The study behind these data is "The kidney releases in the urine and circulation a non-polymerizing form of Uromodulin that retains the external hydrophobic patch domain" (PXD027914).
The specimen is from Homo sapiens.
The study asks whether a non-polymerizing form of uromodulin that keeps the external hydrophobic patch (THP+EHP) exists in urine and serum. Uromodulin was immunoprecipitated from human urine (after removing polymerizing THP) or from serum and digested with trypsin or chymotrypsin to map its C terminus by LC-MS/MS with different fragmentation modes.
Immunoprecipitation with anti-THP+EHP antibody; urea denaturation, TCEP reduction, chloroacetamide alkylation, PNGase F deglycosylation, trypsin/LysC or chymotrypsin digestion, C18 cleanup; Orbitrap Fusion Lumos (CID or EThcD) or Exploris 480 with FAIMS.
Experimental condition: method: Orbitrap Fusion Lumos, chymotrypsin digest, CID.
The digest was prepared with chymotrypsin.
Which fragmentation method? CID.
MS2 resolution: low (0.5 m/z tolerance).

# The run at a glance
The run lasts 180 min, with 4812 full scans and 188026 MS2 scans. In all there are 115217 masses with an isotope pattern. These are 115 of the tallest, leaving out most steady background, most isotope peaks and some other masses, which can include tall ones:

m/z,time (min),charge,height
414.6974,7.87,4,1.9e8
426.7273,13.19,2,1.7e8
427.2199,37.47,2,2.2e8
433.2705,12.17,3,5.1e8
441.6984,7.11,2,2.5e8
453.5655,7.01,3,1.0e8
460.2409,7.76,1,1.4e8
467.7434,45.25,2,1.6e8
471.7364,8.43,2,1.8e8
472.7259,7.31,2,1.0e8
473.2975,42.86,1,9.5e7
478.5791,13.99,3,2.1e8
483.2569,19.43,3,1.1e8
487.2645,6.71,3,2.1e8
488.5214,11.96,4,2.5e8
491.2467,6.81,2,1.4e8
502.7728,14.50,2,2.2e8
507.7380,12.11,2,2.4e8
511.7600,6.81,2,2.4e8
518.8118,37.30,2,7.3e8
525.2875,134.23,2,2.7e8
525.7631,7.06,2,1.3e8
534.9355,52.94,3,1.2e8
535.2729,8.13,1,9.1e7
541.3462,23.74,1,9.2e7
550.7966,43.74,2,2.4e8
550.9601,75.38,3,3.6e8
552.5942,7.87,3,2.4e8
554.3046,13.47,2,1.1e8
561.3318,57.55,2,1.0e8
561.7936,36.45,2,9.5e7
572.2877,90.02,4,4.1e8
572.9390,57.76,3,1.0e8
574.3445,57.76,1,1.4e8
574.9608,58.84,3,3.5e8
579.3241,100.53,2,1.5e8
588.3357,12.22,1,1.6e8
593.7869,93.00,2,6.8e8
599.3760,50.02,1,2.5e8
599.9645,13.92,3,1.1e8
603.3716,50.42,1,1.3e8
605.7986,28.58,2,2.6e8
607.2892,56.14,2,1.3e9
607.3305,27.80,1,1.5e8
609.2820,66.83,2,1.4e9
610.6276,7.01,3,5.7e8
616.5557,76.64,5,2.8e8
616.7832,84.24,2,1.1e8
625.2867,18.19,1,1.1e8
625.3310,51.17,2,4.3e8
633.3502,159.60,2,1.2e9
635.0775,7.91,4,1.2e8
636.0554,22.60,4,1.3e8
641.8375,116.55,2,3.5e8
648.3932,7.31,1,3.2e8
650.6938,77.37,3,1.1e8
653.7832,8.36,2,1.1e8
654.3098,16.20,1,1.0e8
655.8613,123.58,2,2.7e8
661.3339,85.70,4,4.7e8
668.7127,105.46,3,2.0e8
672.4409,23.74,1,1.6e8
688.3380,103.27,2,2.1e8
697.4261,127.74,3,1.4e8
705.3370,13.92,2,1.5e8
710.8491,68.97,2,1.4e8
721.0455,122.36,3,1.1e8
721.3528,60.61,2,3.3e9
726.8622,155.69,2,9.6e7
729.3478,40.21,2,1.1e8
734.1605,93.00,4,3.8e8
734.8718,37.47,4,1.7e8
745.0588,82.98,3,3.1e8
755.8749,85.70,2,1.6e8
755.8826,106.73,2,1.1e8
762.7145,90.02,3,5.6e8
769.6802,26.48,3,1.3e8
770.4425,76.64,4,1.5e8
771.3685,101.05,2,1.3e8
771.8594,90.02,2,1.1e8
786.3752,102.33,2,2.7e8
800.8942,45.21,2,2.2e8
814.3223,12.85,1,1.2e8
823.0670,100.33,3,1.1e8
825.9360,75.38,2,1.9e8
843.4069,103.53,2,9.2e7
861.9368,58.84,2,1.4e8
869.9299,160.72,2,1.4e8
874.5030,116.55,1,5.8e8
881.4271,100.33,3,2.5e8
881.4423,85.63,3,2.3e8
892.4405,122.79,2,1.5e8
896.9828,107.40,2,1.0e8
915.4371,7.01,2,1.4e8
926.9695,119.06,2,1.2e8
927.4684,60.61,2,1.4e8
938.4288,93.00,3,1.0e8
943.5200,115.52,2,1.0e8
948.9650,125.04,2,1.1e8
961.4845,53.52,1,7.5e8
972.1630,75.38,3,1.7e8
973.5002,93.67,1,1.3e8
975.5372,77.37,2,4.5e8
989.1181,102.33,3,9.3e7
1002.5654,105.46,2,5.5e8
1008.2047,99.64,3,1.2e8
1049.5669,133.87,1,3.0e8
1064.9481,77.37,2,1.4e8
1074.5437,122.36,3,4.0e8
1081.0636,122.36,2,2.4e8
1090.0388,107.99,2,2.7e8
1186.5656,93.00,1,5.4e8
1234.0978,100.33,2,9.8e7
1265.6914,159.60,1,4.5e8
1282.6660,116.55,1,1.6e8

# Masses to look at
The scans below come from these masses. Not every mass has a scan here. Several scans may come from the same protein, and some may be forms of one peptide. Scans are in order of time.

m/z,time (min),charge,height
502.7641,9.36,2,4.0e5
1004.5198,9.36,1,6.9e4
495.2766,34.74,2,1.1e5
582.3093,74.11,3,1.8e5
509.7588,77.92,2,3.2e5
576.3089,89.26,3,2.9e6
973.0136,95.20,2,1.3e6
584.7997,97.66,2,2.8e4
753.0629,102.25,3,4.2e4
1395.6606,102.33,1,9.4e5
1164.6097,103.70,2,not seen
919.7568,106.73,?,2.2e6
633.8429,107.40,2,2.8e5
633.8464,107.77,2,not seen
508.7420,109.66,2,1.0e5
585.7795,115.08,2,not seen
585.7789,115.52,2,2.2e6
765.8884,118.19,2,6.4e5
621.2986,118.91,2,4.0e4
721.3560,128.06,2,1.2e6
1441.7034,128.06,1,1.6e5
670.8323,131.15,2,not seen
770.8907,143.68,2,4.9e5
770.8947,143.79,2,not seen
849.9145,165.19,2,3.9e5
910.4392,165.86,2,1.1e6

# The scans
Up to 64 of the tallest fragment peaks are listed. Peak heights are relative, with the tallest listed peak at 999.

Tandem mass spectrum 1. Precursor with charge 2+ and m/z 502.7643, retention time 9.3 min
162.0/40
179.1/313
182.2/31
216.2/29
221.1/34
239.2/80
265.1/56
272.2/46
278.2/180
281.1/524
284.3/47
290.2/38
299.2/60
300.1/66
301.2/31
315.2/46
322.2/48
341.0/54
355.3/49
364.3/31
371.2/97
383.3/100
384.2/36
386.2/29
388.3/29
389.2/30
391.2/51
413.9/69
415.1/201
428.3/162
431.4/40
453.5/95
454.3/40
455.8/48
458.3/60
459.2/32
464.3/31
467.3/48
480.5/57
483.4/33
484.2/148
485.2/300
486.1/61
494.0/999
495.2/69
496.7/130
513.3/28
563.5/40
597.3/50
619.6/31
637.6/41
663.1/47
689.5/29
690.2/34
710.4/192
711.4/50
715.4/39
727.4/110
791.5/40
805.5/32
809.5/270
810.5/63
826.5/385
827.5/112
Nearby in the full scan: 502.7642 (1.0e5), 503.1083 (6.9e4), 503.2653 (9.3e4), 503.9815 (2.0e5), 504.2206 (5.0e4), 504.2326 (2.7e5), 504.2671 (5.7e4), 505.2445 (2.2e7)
Ranking:
- QANKATLVC(cam) - 99%
Protein: Immunoglobulin lambda-1 light chain (P0DOX8) (or a close relative)
Annotation: 179.1 (y1), 182.2 (b2-H2O), 278.2 (y2), 391.2 (y3), 494.0 (parent-H2O++), 513.3 (b5), 597.3 (b6-NH3), 710.4 (b7-NH3), 711.4 (b7-NH3 M+1), 727.4 (b7), 805.5 (y7), 809.5 (b8-NH3), 810.5 (b8-NH3 M+1), 826.5 (b8), 827.5 (b8 M+1)

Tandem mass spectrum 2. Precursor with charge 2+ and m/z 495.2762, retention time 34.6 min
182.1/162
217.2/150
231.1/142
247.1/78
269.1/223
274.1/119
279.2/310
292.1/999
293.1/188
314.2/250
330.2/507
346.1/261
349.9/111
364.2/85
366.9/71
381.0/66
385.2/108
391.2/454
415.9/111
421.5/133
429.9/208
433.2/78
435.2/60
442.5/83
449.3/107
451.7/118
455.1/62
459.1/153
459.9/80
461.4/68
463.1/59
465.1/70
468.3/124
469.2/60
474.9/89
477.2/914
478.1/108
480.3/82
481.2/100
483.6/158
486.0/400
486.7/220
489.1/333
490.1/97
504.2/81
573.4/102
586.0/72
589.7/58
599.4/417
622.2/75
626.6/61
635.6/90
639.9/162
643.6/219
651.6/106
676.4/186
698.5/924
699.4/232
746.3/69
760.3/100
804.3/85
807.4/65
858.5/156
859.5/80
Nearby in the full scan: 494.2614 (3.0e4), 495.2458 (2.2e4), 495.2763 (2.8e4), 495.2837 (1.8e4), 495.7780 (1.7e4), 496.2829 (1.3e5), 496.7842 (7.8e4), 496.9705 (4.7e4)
Ranking:
- ANKATLVC(cam)L - 99%
Protein: Immunoglobulin lambda-1 light chain (P0DOX8) (or a close relative)
Annotation: 274.1 (y2-H2O), 292.1 (y2), 314.2 (b3), 385.2 (b4), 391.2 (y3), 468.3 (b5-H2O), 486.0 (parent-H2O++), 504.2 (y4), 599.4 (b6), 676.4 (y6), 698.5 (b7), 699.4 (b7 M+1), 858.5 (b8), 859.5 (b8 M+1)

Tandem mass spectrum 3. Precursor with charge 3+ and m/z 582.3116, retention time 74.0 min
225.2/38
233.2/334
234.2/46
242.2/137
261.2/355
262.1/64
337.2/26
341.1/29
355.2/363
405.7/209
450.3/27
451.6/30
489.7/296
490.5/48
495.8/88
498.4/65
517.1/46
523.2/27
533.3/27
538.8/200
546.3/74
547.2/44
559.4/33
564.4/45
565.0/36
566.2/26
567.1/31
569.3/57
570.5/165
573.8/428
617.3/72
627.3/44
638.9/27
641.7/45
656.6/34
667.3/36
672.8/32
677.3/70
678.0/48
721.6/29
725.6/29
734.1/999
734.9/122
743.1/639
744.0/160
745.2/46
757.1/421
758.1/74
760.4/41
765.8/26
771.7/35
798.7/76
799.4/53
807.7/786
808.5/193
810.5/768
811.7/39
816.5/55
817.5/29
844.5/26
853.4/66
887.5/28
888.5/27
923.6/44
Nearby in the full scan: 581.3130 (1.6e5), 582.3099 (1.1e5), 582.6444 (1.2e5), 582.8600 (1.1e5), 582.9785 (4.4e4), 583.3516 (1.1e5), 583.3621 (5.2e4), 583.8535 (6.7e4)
Ranking:
- LFPPSSEELQANKATL - 99%
Protein: Immunoglobulin lambda-1 light chain (P0DOX8) (or a close relative)
Annotation: 233.2 (y2), 261.2 (b2), 546.3 (y5), 617.3 (y6), 743.1 (y14++), 757.1 (b14++), 807.7 (b15++), 816.5 (y15++), 887.5 (b8)

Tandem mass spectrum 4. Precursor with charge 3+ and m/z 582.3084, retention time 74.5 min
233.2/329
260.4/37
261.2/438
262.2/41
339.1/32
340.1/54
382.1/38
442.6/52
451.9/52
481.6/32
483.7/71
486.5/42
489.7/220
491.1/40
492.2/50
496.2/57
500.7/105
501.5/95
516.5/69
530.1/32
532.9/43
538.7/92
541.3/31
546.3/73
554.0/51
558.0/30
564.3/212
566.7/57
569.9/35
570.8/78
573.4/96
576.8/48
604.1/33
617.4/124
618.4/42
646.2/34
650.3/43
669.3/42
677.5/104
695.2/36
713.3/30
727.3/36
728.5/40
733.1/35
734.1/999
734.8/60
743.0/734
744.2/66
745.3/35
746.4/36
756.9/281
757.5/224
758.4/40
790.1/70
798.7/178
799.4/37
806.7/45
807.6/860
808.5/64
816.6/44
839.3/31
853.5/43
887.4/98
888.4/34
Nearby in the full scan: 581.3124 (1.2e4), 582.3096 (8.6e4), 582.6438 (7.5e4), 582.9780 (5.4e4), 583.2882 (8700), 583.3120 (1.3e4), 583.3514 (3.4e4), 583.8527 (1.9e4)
The same precursor as scan 3. Recurring here: scan 3's b2, b8, b14++, b15++, y2, y5, y6 and y14++.
Ranking:
- LFPPSSEELQANKATL - 99%
Protein: Immunoglobulin lambda-1 light chain (P0DOX8) (or a close relative)
Annotation: 233.2 (y2), 261.2 (b2), 500.7 (b9++), 546.3 (y5), 617.4 (y6), 618.4 (y6 M+1), 734.1 (y14-H2O++), 743.0 (y14++), 756.9 (b14++), 798.7 (b15-H2O++), 807.6 (b15++), 887.4 (b8), 888.4 (b8 M+1)

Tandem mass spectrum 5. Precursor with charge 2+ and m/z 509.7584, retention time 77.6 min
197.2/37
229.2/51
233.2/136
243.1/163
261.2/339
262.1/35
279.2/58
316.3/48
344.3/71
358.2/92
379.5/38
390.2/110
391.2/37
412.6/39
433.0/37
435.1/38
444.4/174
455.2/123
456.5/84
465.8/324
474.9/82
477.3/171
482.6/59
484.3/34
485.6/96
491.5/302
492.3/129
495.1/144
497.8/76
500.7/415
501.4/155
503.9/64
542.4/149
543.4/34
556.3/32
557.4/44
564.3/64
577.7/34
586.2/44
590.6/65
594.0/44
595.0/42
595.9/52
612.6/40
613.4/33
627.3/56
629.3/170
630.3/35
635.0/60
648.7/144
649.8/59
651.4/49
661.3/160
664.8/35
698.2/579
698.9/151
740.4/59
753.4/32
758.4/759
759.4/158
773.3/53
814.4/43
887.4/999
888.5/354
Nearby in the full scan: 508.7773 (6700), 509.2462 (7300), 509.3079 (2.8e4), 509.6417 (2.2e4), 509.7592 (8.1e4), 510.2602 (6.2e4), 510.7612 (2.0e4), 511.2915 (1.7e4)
Ranking:
- LFPPSSEEL - 99%
Protein: Immunoglobulin lambda-1 light chain (P0DOX8) (or a close relative)
Annotation: 233.2 (a2), 243.1 (y2-H2O or b2-H2O), 261.2 (y2 or b2), 358.2 (b3), 390.2 (y3), 391.2 (y3 M+1), 455.2 (b4), 477.3 (y4), 500.7 (parent-H2O++), 542.4 (b5), 543.4 (b5 M+1), 564.3 (y5), 629.3 (b6), 630.3 (b6 M+1), 661.3 (y6), 758.4 (y7), 759.4 (y7 M+1), 887.4 (b8), 888.5 (b8 M+1)

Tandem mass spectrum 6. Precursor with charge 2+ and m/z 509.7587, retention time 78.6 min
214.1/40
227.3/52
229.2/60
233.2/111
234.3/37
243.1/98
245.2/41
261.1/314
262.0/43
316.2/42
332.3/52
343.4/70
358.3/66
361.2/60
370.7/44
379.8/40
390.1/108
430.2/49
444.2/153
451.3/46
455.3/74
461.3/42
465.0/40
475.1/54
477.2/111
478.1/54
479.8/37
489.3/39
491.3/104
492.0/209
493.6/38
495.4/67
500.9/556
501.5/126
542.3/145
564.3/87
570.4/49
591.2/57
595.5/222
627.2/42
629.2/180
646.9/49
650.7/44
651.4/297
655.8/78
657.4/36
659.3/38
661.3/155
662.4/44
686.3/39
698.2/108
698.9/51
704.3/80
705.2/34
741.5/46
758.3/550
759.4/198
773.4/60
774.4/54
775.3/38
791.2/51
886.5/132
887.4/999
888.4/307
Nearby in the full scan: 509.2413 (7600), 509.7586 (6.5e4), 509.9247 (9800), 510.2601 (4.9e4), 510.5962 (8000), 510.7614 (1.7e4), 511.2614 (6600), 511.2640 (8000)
Same precursor as scan 5. Shared peaks include that scan's b5, b6, b8, y3, y4, y5, y6 and y7.
Ranking:
- LFPPSSEEL - 99%
Protein: Immunoglobulin lambda-1 light chain (P0DOX8) (or a close relative)
Annotation: 233.2 (a2), 243.1 (b2-H2O or y2-H2O), 261.1 (y2 or b2), 358.3 (b3), 390.1 (y3), 455.3 (b4), 477.2 (y4), 500.9 (parent-H2O++), 542.3 (b5), 564.3 (y5), 629.2 (b6), 661.3 (y6), 662.4 (y6 M+1), 758.3 (y7), 759.4 (y7 M+1), 887.4 (b8), 888.4 (b8 M+1)

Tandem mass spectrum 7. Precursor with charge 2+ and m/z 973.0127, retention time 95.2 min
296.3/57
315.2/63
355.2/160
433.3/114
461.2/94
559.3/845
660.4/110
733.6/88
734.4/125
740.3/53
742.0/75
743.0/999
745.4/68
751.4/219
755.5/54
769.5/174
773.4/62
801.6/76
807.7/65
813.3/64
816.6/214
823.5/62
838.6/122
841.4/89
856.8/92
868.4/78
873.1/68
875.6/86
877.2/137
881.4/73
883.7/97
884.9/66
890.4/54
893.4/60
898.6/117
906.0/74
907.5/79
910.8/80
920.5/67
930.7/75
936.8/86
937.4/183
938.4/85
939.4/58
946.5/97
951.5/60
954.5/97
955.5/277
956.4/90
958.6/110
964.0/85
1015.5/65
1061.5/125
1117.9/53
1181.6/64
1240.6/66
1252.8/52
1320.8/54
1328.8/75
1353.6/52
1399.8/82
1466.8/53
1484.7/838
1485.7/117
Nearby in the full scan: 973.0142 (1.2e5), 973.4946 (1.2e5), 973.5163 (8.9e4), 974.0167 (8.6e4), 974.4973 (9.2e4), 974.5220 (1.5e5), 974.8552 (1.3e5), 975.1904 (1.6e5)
Compared with scan 3, this peptide measures about 200.10 Da heavier. Recurring here: scan 3's y14++ and y15++. Moved by the same mass: scan 3's b2 to 461.2 (b4 here).
Ranking:
- VTLFPPSSEELQANKATL - 90%
Protein: Immunoglobulin lambda-1 light chain (P0DOX8) (or a close relative)
Annotation: 296.3 (b3-H2O), 433.3 (a4), 461.2 (b4), 559.3 (y10++), 743.0 (y14++), 745.4 (y7), 801.6 (a8), 816.6 (y15++), 841.4 (y8-NH3), 873.1 (y16++), 958.6 (b9), 964.0 (parent-H2O++), 1328.8 (b12), 1399.8 (b13), 1466.8 (y14-H2O), 1484.7 (y14), 1485.7 (y14 M+1)

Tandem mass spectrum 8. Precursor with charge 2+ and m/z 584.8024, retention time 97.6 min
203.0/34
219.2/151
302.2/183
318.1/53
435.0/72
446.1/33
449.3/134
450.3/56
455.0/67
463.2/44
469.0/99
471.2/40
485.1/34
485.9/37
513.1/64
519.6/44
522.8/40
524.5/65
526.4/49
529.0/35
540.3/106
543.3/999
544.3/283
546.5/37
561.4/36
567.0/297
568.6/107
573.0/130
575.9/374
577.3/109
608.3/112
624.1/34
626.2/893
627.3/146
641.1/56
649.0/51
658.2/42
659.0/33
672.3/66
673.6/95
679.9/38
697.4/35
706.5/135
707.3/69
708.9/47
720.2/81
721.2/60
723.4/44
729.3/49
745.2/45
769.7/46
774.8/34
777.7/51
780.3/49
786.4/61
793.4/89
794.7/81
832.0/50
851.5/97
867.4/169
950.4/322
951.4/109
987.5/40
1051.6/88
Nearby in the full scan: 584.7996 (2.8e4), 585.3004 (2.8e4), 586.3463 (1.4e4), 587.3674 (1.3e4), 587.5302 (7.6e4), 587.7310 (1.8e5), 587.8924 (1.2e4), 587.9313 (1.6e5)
Ranking:
- ISDFYPGAVTV - 90%
Protein: Immunoglobulin lambda-1 light chain (P0DOX8) (or a close relative)
Annotation: 219.2 (y2), 318.1 (y3), 463.2 (b4), 543.3 (y6), 544.3 (y6 M+1), 575.9 (parent-H2O++), 608.3 (b5-H2O), 626.2 (b5), 627.3 (b5 M+1), 706.5 (y7), 707.3 (y7 M+1), 723.4 (b6), 780.3 (b7), 851.5 (b8), 950.4 (b9), 951.4 (b9 M+1), 1051.6 (b10)

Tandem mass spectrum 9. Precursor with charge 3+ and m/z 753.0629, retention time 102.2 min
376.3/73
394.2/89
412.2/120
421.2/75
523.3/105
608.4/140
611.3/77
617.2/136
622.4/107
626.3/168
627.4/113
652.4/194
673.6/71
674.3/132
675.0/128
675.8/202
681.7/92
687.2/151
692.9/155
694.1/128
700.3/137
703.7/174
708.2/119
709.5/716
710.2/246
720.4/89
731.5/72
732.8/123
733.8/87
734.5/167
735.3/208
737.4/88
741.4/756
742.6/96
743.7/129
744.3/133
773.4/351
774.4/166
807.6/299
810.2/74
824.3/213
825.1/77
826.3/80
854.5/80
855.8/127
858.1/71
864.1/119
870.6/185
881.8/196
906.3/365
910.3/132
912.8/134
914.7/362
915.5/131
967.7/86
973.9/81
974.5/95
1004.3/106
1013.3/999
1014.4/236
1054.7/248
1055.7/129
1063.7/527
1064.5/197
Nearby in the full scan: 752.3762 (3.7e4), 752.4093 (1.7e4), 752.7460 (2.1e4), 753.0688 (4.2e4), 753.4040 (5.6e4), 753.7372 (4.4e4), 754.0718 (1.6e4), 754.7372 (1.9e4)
Compared with scan 3, this peptide measures about 512.25 Da heavier. The peaks in common include scan 3's y6. Moved by the same mass, divided by the ion's charge: that scan's b2 to 773.4 (b7 here), b14++ to 1013.3 (b19++ here), b15++ to 1063.7 (b20++ here).
Ranking:
- NPTVTLFPPSSEELQANKATL - 99%
Protein: Immunoglobulin lambda-1 light chain (P0DOX8) (or a close relative)
Annotation: 394.2 (b4-H2O), 412.2 (b4), 608.4 (b6-H2O), 617.2 (y6), 626.3 (b6), 773.4 (b7), 774.4 (b7 M+1), 870.6 (b8), 914.7 (y17-H2O++), 967.7 (b9), 1013.3 (b19++), 1054.7 (b10 or b20-H2O++), 1063.7 (b20++)

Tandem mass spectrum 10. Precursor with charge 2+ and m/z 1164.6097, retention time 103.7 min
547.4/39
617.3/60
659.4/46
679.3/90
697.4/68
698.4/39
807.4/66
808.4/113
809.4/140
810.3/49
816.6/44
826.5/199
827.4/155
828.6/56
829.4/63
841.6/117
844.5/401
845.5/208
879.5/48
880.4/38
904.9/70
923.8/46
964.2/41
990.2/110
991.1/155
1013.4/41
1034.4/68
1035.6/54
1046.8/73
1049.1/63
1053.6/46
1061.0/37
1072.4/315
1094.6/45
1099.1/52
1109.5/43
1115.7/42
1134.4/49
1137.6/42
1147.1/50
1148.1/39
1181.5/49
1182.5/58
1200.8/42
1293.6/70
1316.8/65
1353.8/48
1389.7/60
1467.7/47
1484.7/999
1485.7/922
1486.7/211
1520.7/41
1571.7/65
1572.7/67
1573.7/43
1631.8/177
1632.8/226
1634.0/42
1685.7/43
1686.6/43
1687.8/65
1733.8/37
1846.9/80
Against scan 9, this peptide measures about 71.04 Da heavier. Recurring here: that scan's y6. Moved by the same mass: that scan's b6 to 697.4 (b7 here), b7 to 844.5 (b8 here).
Ranking:
- ANPTVTLFPPSSEELQANKATL - 90%
Protein: Immunoglobulin lambda-1 light chain (P0DOX8) (or a close relative)
Annotation: 617.3 (y6), 679.3 (b7-H2O), 697.4 (b7), 698.4 (b7 M+1), 826.5 (b8-H2O), 841.6 (y8-NH3), 844.5 (b8), 845.5 (b8 M+1), 1072.4 (y20++), 1467.7 (y14-NH3), 1484.7 (y14), 1485.7 (y14 M+1), 1631.8 (y15)

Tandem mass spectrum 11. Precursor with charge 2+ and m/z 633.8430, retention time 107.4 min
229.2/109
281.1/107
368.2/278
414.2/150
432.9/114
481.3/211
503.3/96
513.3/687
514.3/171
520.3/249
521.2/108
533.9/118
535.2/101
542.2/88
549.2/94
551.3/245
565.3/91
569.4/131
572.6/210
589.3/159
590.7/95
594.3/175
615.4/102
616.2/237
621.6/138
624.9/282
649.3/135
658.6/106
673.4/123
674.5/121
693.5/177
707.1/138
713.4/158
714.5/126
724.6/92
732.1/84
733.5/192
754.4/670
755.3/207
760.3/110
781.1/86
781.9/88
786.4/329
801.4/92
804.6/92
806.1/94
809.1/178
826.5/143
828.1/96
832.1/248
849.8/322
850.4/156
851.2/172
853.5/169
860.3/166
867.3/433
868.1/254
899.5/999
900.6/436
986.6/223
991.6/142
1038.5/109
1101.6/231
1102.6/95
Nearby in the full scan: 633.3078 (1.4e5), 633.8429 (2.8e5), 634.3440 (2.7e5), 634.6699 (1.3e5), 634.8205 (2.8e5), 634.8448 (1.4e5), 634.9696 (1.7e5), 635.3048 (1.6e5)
Ranking:
- KATLVC(cam)LISDF - 99%
Protein: Immunoglobulin lambda-1 light chain (P0DOX8) (or a close relative)
Annotation: 281.1 (y2), 368.2 (y3), 414.2 (b4), 481.3 (y4), 513.3 (b5), 514.3 (b5 M+1), 594.3 (y5), 624.9 (parent-H2O++), 673.4 (b6), 754.4 (y6), 755.3 (y6 M+1), 786.4 (b7), 853.5 (y7), 899.5 (b8), 900.6 (b8 M+1), 986.6 (b9), 1101.6 (b10), 1102.6 (b10 M+1)

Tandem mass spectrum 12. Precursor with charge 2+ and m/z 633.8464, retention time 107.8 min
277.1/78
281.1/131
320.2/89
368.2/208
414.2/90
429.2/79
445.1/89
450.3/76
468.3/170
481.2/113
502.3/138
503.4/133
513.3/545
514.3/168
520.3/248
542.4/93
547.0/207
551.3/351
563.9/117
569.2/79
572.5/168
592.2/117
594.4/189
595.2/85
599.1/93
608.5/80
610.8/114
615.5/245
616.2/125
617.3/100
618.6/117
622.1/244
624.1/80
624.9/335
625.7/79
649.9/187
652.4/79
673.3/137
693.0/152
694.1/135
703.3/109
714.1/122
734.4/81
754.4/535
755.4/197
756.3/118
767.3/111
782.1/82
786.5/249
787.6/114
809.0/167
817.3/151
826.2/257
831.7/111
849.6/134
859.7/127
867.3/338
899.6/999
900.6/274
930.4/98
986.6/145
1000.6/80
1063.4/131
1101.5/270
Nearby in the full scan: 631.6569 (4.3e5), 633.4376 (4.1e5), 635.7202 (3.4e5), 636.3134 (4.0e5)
Same precursor as scan 11 and at about the same time. The peaks in common include that scan's b8, b9, b10, y2, y3, y4, y5 and y6.
Ranking:
- KATLVC(cam)LISDF - 90%
Protein: Immunoglobulin lambda-1 light chain (P0DOX8) (or a close relative)
Annotation: 281.1 (y2), 368.2 (y3), 414.2 (b4), 450.3 (b8++), 481.2 (y4), 513.3 (b5), 514.3 (b5 M+1), 551.3 (b10++), 594.4 (y5), 595.2 (y5 M+1), 624.9 (parent-H2O++), 673.3 (b6), 754.4 (y6), 755.4 (y6 M+1), 786.5 (b7), 787.6 (b7 M+1), 899.6 (b8), 900.6 (b8 M+1), 986.6 (b9), 1101.5 (b10)

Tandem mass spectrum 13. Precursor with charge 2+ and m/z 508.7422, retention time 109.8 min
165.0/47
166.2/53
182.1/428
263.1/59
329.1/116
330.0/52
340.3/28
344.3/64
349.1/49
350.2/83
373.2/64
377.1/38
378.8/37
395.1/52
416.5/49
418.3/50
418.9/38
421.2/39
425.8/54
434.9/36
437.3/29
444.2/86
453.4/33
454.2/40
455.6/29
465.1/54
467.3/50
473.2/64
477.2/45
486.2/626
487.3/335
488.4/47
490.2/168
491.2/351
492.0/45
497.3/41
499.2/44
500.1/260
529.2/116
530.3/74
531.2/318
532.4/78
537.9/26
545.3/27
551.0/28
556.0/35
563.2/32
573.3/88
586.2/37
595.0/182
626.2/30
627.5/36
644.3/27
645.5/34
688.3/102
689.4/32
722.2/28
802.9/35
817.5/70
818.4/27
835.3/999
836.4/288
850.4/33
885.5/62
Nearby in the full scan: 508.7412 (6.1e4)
Ranking:
- VC(cam)LISDFY - 99%
Protein: Immunoglobulin lambda-1 light chain (P0DOX8) (or a close relative)
Annotation: 182.1 (y1), 329.1 (y2), 373.2 (b3), 444.2 (y3), 486.2 (b4), 500.1 (parent-H2O++), 531.2 (y4), 532.4 (y4 M+1), 545.3 (a5), 573.3 (b5), 626.2 (y5-H2O), 644.3 (y5), 688.3 (b6), 689.4 (b6 M+1), 835.3 (b7), 836.4 (b7 M+1)

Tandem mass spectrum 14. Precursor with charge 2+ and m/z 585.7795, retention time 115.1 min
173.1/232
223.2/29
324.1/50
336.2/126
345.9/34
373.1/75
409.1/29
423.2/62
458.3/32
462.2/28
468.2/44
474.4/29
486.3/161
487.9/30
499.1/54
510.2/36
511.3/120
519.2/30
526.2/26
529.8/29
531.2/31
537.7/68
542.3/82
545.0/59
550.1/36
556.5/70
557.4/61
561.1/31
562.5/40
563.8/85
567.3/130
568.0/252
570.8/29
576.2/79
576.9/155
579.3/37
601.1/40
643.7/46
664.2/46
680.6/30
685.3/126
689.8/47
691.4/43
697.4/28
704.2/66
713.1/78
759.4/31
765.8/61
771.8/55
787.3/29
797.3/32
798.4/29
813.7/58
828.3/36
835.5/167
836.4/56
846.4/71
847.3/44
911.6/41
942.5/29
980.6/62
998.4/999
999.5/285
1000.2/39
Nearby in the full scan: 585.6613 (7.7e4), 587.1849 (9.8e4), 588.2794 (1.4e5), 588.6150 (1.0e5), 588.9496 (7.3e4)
Compared with scan 13, the neutral mass is about 154.07 Da heavier. Shared peaks include that scan's b3, b4 and b7. Shifted by that mass: scan 13's y1 to 336.2 (y3 here), y4 to 685.3 (y6 here).
Ranking:
- VC(cam)LISDFYPG - 98%
Protein: Immunoglobulin lambda-1 light chain (P0DOX8) (or a close relative)
Annotation: 173.1 (y2), 336.2 (y3), 373.1 (b3), 458.3 (a4), 468.2 (b4-H2O), 486.3 (b4), 576.9 (parent-H2O++), 685.3 (y6), 835.5 (b7), 836.4 (b7 M+1), 998.4 (b8), 999.5 (b8 M+1)

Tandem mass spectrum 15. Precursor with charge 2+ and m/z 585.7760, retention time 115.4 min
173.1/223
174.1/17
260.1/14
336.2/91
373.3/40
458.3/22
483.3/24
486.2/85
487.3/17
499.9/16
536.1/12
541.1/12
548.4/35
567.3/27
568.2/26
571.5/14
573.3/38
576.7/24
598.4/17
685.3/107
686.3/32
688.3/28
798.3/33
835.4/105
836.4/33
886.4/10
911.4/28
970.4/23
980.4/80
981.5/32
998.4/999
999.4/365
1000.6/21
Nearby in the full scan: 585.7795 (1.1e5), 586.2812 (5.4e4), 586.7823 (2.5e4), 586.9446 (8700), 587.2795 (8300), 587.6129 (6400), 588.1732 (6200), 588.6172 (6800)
Same precursor as scan 14 and at about the same time. Shared peaks include scan 14's b3, b4, b7, b8, y2, y3 and y6.
Ranking:
- VC(cam)LISDFYPG - 90%
Protein: Immunoglobulin lambda-1 light chain (P0DOX8) (or a close relative)
Annotation: 173.1 (y2), 260.1 (b2), 336.2 (y3), 373.3 (b3), 458.3 (a4), 483.3 (y4), 486.2 (b4), 487.3 (b4 M+1), 573.3 (b5), 685.3 (y6), 686.3 (y6 M+1), 688.3 (b6), 798.3 (y7), 835.4 (b7), 836.4 (b7 M+1), 911.4 (y8), 970.4 (a8), 980.4 (b8-H2O), 998.4 (b8), 999.4 (b8 M+1)

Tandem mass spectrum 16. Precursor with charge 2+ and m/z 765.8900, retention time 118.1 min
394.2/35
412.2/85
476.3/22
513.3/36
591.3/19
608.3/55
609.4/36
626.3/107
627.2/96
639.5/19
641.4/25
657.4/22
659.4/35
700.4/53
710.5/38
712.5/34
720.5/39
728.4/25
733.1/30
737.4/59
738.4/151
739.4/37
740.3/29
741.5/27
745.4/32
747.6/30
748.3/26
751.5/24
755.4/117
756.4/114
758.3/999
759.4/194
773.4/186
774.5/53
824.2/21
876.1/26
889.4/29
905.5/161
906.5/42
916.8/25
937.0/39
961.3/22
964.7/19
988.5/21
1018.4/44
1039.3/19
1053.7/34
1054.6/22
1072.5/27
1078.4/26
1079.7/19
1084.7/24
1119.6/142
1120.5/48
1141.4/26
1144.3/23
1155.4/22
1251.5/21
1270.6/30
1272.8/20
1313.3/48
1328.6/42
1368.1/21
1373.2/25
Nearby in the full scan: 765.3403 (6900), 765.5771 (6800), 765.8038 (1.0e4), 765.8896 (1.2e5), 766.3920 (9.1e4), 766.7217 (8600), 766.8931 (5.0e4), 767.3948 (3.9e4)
Relative to scan 9, the neutral mass is about 726.40 Da lighter. The peaks in common include that scan's b4, b6 and b7.
Ranking:
- NPTVTLFPPSSEEL - 99%
Protein: Immunoglobulin lambda-1 light chain (P0DOX8) (or a close relative)
Annotation: 394.2 (b4-H2O), 412.2 (b4), 513.3 (b5), 608.3 (b6-H2O), 626.3 (b6), 755.4 (b7-H2O), 758.3 (y7), 759.4 (y7 M+1), 773.4 (b7), 774.5 (b7 M+1), 905.5 (y8), 906.5 (y8 M+1), 1054.6 (b10), 1119.6 (y10), 1120.5 (y10 M+1), 1270.6 (b12)

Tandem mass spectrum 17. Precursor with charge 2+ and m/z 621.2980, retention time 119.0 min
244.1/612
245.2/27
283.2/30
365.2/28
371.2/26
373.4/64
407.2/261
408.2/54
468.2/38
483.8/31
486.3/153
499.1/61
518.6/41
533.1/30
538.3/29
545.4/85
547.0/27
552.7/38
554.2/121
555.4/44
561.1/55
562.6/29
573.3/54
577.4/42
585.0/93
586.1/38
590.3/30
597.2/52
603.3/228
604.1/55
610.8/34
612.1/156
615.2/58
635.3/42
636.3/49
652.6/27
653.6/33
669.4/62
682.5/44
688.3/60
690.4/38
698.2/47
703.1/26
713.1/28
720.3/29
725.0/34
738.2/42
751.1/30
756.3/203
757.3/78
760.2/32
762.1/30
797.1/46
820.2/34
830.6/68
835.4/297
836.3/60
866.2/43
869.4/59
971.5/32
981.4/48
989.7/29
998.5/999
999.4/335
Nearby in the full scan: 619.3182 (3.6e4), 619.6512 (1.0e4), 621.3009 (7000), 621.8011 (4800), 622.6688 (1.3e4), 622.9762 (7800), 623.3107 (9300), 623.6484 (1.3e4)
Against scan 14, this peptide measures about 71.04 Da heavier. Recurring here: scan 14's b4, b7 and b8. Moved by the same mass: scan 14's y2 to 244.1 (y3 here), y3 to 407.2 (y4 here), y6 to 756.3 (y7 here).
Ranking:
- VC(cam)LISDFYPGA - 99%
Protein: Immunoglobulin lambda-1 light chain (P0DOX8) (or a close relative)
Annotation: 244.1 (y3), 407.2 (y4), 408.2 (y4 M+1), 468.2 (b4-H2O), 486.3 (b4), 545.4 (a5), 554.2 (y5), 573.3 (b5), 612.1 (parent-H2O++), 688.3 (b6), 756.3 (y7), 757.3 (y7 M+1), 835.4 (b7), 836.3 (b7 M+1), 869.4 (y8), 998.5 (b8), 999.4 (b8 M+1)

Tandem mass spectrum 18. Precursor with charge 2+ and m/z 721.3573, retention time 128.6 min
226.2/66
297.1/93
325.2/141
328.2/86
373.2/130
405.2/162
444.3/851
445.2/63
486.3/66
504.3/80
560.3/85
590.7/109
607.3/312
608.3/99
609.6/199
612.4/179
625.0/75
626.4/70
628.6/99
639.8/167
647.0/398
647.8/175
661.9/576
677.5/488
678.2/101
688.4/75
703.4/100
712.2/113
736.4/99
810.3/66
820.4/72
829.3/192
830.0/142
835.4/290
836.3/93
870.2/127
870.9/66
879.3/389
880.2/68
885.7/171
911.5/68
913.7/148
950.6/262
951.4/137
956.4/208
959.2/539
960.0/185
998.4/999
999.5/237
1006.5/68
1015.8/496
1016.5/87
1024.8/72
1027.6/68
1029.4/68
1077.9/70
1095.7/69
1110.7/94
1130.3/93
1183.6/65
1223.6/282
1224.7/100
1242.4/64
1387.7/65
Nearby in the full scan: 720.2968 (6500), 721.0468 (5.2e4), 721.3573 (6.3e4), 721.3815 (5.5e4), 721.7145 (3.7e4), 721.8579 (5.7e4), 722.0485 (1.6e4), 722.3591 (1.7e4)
Compared with scan 17, this peptide measures about 200.12 Da heavier. Recurring here: scan 17's b4, b6, b7 and b8. Shifted by that mass: scan 17's y3 to 444.3 (y5 here), y4 to 607.3 (y6 here), y7 to 956.4 (y9 here).
Ranking:
- VC(cam)LISDFYPGAVT - 99%
Protein: Immunoglobulin lambda-1 light chain (P0DOX8) (or a close relative)
Annotation: 373.2 (b3), 444.3 (y5), 445.2 (y5 M+1), 486.3 (b4), 607.3 (y6), 608.3 (y6 M+1), 688.4 (b6), 712.2 (parent-H2O++), 736.4 (y7-H2O), 835.4 (b7), 836.3 (b7 M+1), 956.4 (y9), 998.4 (b8), 999.5 (b8 M+1), 1095.7 (b9), 1223.6 (b11), 1224.7 (b11 M+1)

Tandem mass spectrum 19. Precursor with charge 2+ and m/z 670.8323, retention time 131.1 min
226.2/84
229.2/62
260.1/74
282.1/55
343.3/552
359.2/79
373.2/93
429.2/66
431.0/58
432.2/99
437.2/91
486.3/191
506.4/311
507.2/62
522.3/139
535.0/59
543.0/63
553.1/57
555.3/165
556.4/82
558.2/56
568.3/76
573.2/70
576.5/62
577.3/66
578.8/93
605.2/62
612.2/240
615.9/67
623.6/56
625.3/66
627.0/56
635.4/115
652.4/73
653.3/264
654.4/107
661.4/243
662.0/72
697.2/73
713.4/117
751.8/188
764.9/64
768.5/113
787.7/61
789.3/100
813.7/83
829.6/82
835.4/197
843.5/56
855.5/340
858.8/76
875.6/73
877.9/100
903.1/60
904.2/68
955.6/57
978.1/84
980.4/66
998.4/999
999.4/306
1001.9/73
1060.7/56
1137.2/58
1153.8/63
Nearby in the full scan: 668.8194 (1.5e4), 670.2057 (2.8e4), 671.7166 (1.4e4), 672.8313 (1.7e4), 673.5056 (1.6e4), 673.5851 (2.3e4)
Compared with scan 17, the neutral mass is about 99.07 Da heavier. Recurring here: scan 17's b4, b5, b7 and b8. Moved by the same mass: that scan's y3 to 343.3 (y4 here), y4 to 506.4 (y5 here), y5 to 653.3 (y6 here), y7 to 855.5 (y8 here).
Ranking:
- VC(cam)LISDFYPGAV - 99%
Protein: Immunoglobulin lambda-1 light chain (P0DOX8) (or a close relative)
Annotation: 229.2 (y3-NH3), 260.1 (b2), 343.3 (y4), 373.2 (b3), 486.3 (b4), 506.4 (y5), 507.2 (y5 M+1), 555.3 (b5-H2O), 556.4 (b5-H2O M+1), 573.2 (b5), 635.4 (y6-H2O), 653.3 (y6), 654.4 (y6 M+1), 662.0 (parent-H2O++), 768.5 (y7), 835.4 (b7), 855.5 (y8), 980.4 (b8-H2O), 998.4 (b8), 999.4 (b8 M+1)

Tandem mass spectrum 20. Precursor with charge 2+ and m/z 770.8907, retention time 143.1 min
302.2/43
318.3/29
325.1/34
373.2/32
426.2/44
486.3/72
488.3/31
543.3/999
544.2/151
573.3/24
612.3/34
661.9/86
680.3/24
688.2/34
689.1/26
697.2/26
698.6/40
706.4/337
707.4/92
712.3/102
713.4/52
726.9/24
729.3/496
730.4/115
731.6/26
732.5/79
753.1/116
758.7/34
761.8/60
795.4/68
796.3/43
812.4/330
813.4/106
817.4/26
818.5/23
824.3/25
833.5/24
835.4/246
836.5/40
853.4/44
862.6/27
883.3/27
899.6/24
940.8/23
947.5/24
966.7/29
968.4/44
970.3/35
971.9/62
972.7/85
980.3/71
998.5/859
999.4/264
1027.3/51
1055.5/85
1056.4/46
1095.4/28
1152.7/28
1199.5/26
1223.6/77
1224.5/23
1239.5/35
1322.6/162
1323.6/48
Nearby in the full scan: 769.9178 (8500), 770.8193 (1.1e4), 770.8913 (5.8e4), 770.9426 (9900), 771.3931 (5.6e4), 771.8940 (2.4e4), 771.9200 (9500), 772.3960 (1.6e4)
Relative to scan 18, this peptide measures about 99.07 Da heavier. The peaks in common include scan 18's b3, b4, b7, b8, b9 and b11. Moved by the same mass: scan 18's y5 to 543.3 (y6 here), y6 to 706.4 (y7 here), y9 to 1055.5 (y10 here).
Ranking:
- VC(cam)LISDFYPGAVTV - 99%
Protein: Immunoglobulin lambda-1 light chain (P0DOX8) (or a close relative)
Annotation: 318.3 (y3), 373.2 (b3), 486.3 (b4), 543.3 (y6), 544.2 (y6 M+1), 573.3 (b5), 706.4 (y7), 707.4 (y7 M+1), 817.4 (b7-H2O), 835.4 (b7), 836.5 (b7 M+1), 853.4 (y8), 998.5 (b8), 999.4 (b8 M+1), 1055.5 (y10), 1056.4 (y10 M+1), 1095.4 (b9), 1152.7 (b10), 1223.6 (b11), 1224.5 (b11 M+1), 1322.6 (b12), 1323.6 (b12 M+1)

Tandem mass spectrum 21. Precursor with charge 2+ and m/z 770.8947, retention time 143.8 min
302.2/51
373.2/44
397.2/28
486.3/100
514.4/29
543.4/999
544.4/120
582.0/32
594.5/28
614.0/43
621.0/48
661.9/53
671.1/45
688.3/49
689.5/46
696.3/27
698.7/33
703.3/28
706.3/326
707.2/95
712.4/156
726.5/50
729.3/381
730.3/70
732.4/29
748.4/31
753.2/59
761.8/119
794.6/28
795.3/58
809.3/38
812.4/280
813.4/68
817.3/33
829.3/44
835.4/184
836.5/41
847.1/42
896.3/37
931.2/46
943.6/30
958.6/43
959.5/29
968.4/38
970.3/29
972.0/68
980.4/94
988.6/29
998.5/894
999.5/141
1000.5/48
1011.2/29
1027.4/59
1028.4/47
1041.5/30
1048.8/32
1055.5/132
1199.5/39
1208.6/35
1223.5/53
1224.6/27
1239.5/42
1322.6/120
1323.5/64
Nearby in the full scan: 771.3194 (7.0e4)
Same precursor as scan 20. The peaks in common include scan 20's b4, b7, b8, b11, b12, y6, y7 and y10.
Ranking:
- VC(cam)LISDFYPGAVTV - 90%
Protein: Immunoglobulin lambda-1 light chain (P0DOX8) (or a close relative)
Annotation: 373.2 (b3), 486.3 (b4), 543.4 (y6), 544.4 (y6 M+1), 706.3 (y7), 707.2 (y7 M+1), 761.8 (parent-H2O++), 817.3 (b7-H2O), 835.4 (b7), 836.5 (b7 M+1), 968.4 (y9), 980.4 (b8-H2O), 998.5 (b8), 999.5 (b8 M+1), 1055.5 (y10), 1223.5 (b11), 1224.6 (b11 M+1), 1322.6 (b12), 1323.5 (b12 M+1)

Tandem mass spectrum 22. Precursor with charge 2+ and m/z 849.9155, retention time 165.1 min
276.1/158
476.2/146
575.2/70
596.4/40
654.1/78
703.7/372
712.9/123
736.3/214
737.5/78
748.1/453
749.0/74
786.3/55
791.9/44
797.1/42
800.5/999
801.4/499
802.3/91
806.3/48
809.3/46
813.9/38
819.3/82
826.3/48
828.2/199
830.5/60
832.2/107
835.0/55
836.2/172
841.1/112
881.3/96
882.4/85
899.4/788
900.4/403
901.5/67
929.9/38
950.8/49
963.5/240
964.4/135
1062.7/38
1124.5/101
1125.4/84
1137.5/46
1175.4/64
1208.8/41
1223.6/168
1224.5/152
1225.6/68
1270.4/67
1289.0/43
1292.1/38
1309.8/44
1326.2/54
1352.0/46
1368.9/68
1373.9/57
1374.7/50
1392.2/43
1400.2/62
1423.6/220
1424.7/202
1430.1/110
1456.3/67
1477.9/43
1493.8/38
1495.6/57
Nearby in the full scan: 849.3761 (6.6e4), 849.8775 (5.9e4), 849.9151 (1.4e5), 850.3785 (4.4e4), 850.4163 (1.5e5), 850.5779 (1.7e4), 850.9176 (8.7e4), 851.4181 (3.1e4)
Ranking:
- C(cam)LISDFYPGAVTVAW - 99%
Protein: Immunoglobulin lambda-1 light chain (P0DOX8) (or a close relative)
Annotation: 276.1 (y2), 476.2 (y4), 575.2 (y5), 736.3 (b6), 737.5 (b6 M+1), 800.5 (y8), 801.4 (y8 M+1), 841.1 (parent-H2O++), 881.3 (b7-H2O), 899.4 (b7), 900.4 (b7 M+1), 963.5 (y9), 964.4 (y9 M+1), 1124.5 (b10), 1125.4 (b10 M+1), 1223.6 (b11), 1224.5 (b11 M+1), 1423.6 (b13), 1424.7 (b13 M+1)

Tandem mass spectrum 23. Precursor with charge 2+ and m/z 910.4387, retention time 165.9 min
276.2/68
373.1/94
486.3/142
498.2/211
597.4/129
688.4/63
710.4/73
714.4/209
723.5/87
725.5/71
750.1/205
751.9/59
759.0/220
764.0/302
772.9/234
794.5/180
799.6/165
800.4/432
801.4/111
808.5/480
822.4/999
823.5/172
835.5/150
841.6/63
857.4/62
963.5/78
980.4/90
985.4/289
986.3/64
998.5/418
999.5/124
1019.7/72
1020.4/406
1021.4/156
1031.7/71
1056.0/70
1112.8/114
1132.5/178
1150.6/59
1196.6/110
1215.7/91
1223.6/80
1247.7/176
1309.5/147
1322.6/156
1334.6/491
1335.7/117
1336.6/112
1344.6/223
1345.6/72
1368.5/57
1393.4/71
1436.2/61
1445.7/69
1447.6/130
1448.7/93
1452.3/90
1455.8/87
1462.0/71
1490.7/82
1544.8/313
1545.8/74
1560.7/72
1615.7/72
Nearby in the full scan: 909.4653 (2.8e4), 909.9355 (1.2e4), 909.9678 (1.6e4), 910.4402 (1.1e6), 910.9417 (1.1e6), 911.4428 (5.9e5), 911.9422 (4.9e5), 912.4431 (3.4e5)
Ranking: none found

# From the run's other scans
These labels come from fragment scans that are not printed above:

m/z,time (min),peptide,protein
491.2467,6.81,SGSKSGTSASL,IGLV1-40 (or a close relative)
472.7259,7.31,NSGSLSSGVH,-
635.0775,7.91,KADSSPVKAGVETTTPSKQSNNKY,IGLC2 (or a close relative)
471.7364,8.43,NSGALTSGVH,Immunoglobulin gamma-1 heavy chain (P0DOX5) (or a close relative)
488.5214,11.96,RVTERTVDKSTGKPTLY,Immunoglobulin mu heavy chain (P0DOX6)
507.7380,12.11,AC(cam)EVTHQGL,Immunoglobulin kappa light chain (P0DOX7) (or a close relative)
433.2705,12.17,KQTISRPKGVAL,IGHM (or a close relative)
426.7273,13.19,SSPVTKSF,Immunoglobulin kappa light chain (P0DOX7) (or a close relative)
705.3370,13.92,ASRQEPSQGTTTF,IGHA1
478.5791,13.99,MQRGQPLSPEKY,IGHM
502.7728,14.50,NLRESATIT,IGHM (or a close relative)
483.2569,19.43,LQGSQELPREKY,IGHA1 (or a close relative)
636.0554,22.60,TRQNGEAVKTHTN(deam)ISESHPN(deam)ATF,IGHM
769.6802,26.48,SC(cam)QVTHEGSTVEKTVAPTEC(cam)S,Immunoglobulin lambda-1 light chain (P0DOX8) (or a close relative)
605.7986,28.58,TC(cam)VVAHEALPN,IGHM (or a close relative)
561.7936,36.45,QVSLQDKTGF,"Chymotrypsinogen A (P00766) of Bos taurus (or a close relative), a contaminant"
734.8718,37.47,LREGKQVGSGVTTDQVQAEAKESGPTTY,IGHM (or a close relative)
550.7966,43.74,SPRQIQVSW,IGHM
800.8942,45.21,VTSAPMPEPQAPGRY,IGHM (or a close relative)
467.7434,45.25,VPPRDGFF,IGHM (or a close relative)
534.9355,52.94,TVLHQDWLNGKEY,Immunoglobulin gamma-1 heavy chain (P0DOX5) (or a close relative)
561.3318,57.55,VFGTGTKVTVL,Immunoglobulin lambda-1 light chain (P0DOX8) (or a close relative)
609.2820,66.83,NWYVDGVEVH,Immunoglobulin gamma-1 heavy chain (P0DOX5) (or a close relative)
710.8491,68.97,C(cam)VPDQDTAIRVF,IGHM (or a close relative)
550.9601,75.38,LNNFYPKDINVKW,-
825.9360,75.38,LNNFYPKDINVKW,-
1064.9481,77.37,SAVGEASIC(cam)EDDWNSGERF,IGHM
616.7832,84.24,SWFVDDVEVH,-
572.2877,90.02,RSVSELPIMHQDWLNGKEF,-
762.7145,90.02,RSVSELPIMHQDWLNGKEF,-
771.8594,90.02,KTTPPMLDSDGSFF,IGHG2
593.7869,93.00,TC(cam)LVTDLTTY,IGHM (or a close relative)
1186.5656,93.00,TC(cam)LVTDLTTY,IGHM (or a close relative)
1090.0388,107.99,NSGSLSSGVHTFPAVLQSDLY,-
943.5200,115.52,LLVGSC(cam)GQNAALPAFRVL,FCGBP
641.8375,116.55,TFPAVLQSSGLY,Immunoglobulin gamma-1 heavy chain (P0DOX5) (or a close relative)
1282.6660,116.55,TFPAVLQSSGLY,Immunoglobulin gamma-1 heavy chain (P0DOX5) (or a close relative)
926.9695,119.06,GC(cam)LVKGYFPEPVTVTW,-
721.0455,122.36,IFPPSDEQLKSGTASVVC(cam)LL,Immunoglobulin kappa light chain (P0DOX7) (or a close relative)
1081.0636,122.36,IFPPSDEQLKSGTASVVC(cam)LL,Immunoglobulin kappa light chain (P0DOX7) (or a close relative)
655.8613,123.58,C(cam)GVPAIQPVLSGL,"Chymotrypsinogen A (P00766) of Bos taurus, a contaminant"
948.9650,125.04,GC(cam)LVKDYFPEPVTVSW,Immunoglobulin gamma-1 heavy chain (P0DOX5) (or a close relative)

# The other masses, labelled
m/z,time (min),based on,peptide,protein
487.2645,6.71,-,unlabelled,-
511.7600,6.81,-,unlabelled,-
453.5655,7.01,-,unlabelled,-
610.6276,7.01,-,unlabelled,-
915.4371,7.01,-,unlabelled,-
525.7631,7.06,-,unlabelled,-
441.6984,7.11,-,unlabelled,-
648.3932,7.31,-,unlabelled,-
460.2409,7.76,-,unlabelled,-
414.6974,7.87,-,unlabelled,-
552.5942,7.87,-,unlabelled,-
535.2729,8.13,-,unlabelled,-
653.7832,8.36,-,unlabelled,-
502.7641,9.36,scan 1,QANKATLVC(cam),Immunoglobulin lambda-1 light chain (P0DOX8) (or a close relative)
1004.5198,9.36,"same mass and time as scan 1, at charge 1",QANKATLVC(cam),Immunoglobulin lambda-1 light chain (P0DOX8) (or a close relative)
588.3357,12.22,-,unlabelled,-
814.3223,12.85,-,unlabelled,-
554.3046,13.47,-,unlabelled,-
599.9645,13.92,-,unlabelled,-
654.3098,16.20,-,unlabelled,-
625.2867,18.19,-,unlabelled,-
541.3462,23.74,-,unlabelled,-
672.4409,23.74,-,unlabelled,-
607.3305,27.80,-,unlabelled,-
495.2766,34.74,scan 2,ANKATLVC(cam)L,Immunoglobulin lambda-1 light chain (P0DOX8) (or a close relative)
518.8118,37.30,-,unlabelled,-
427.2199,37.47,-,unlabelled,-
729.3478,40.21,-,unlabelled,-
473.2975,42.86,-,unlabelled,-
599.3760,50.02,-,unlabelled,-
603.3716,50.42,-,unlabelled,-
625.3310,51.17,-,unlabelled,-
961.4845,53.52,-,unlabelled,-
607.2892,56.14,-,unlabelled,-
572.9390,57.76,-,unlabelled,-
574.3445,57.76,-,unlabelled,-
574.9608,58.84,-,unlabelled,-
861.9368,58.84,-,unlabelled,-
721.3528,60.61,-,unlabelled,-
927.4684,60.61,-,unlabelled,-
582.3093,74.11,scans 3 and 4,LFPPSSEELQANKATL,Immunoglobulin lambda-1 light chain (P0DOX8) (or a close relative)
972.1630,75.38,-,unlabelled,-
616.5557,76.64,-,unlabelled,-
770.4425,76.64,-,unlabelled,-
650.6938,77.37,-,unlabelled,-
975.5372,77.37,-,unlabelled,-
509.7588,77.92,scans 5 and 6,LFPPSSEEL,Immunoglobulin lambda-1 light chain (P0DOX8) (or a close relative)
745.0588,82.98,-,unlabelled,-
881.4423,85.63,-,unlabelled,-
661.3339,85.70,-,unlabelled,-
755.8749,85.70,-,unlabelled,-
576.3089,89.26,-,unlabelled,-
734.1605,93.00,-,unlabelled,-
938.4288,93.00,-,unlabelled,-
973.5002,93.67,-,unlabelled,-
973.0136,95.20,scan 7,VTLFPPSSEELQANKATL,Immunoglobulin lambda-1 light chain (P0DOX8) (or a close relative)
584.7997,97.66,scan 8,ISDFYPGAVTV,Immunoglobulin lambda-1 light chain (P0DOX8) (or a close relative)
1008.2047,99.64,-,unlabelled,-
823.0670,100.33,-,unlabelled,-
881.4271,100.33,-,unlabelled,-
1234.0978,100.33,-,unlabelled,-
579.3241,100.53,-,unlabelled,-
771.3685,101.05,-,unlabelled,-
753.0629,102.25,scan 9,NPTVTLFPPSSEELQANKATL,Immunoglobulin lambda-1 light chain (P0DOX8) (or a close relative)
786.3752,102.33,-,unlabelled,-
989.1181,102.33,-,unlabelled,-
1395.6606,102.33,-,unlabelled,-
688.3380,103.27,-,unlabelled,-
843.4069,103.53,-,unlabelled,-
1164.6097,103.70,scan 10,ANPTVTLFPPSSEELQANKATL,Immunoglobulin lambda-1 light chain (P0DOX8) (or a close relative)
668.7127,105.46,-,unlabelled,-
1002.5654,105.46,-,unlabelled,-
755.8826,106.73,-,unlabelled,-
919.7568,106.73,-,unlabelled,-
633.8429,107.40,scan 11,KATLVC(cam)LISDF,Immunoglobulin lambda-1 light chain (P0DOX8) (or a close relative)
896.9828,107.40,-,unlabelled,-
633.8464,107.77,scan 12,KATLVC(cam)LISDF,Immunoglobulin lambda-1 light chain (P0DOX8) (or a close relative)
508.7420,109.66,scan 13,VC(cam)LISDFY,Immunoglobulin lambda-1 light chain (P0DOX8) (or a close relative)
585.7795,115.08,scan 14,VC(cam)LISDFYPG,Immunoglobulin lambda-1 light chain (P0DOX8) (or a close relative)
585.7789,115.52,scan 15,VC(cam)LISDFYPG,Immunoglobulin lambda-1 light chain (P0DOX8) (or a close relative)
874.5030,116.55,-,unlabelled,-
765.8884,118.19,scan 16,NPTVTLFPPSSEEL,Immunoglobulin lambda-1 light chain (P0DOX8) (or a close relative)
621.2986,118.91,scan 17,VC(cam)LISDFYPGA,Immunoglobulin lambda-1 light chain (P0DOX8) (or a close relative)
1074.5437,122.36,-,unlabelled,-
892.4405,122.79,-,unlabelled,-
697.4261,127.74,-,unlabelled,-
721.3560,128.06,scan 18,VC(cam)LISDFYPGAVT,Immunoglobulin lambda-1 light chain (P0DOX8) (or a close relative)
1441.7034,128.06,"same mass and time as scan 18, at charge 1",VC(cam)LISDFYPGAVT,Immunoglobulin lambda-1 light chain (P0DOX8) (or a close relative)
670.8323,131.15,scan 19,VC(cam)LISDFYPGAV,Immunoglobulin lambda-1 light chain (P0DOX8) (or a close relative)
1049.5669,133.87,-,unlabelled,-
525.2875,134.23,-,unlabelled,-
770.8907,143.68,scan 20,VC(cam)LISDFYPGAVTV,Immunoglobulin lambda-1 light chain (P0DOX8) (or a close relative)
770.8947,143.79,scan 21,VC(cam)LISDFYPGAVTV,Immunoglobulin lambda-1 light chain (P0DOX8) (or a close relative)
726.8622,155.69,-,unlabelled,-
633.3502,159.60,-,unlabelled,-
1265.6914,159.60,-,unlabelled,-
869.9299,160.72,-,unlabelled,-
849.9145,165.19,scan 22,C(cam)LISDFYPGAVTVAW,Immunoglobulin lambda-1 light chain (P0DOX8) (or a close relative)
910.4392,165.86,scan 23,unlabelled,-

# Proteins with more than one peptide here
- Scans 1, 2, 3, 4, 5, 6, 7, 8, 9, 10, 11, 12, 13, 14, 15, 16, 17, 18, 19, 20, 21 and 22: 17 peptides of Immunoglobulin lambda-1 light chain (P0DOX8). These scans cover residues 115-152 of its 216 residues. Each could also come from a close relative.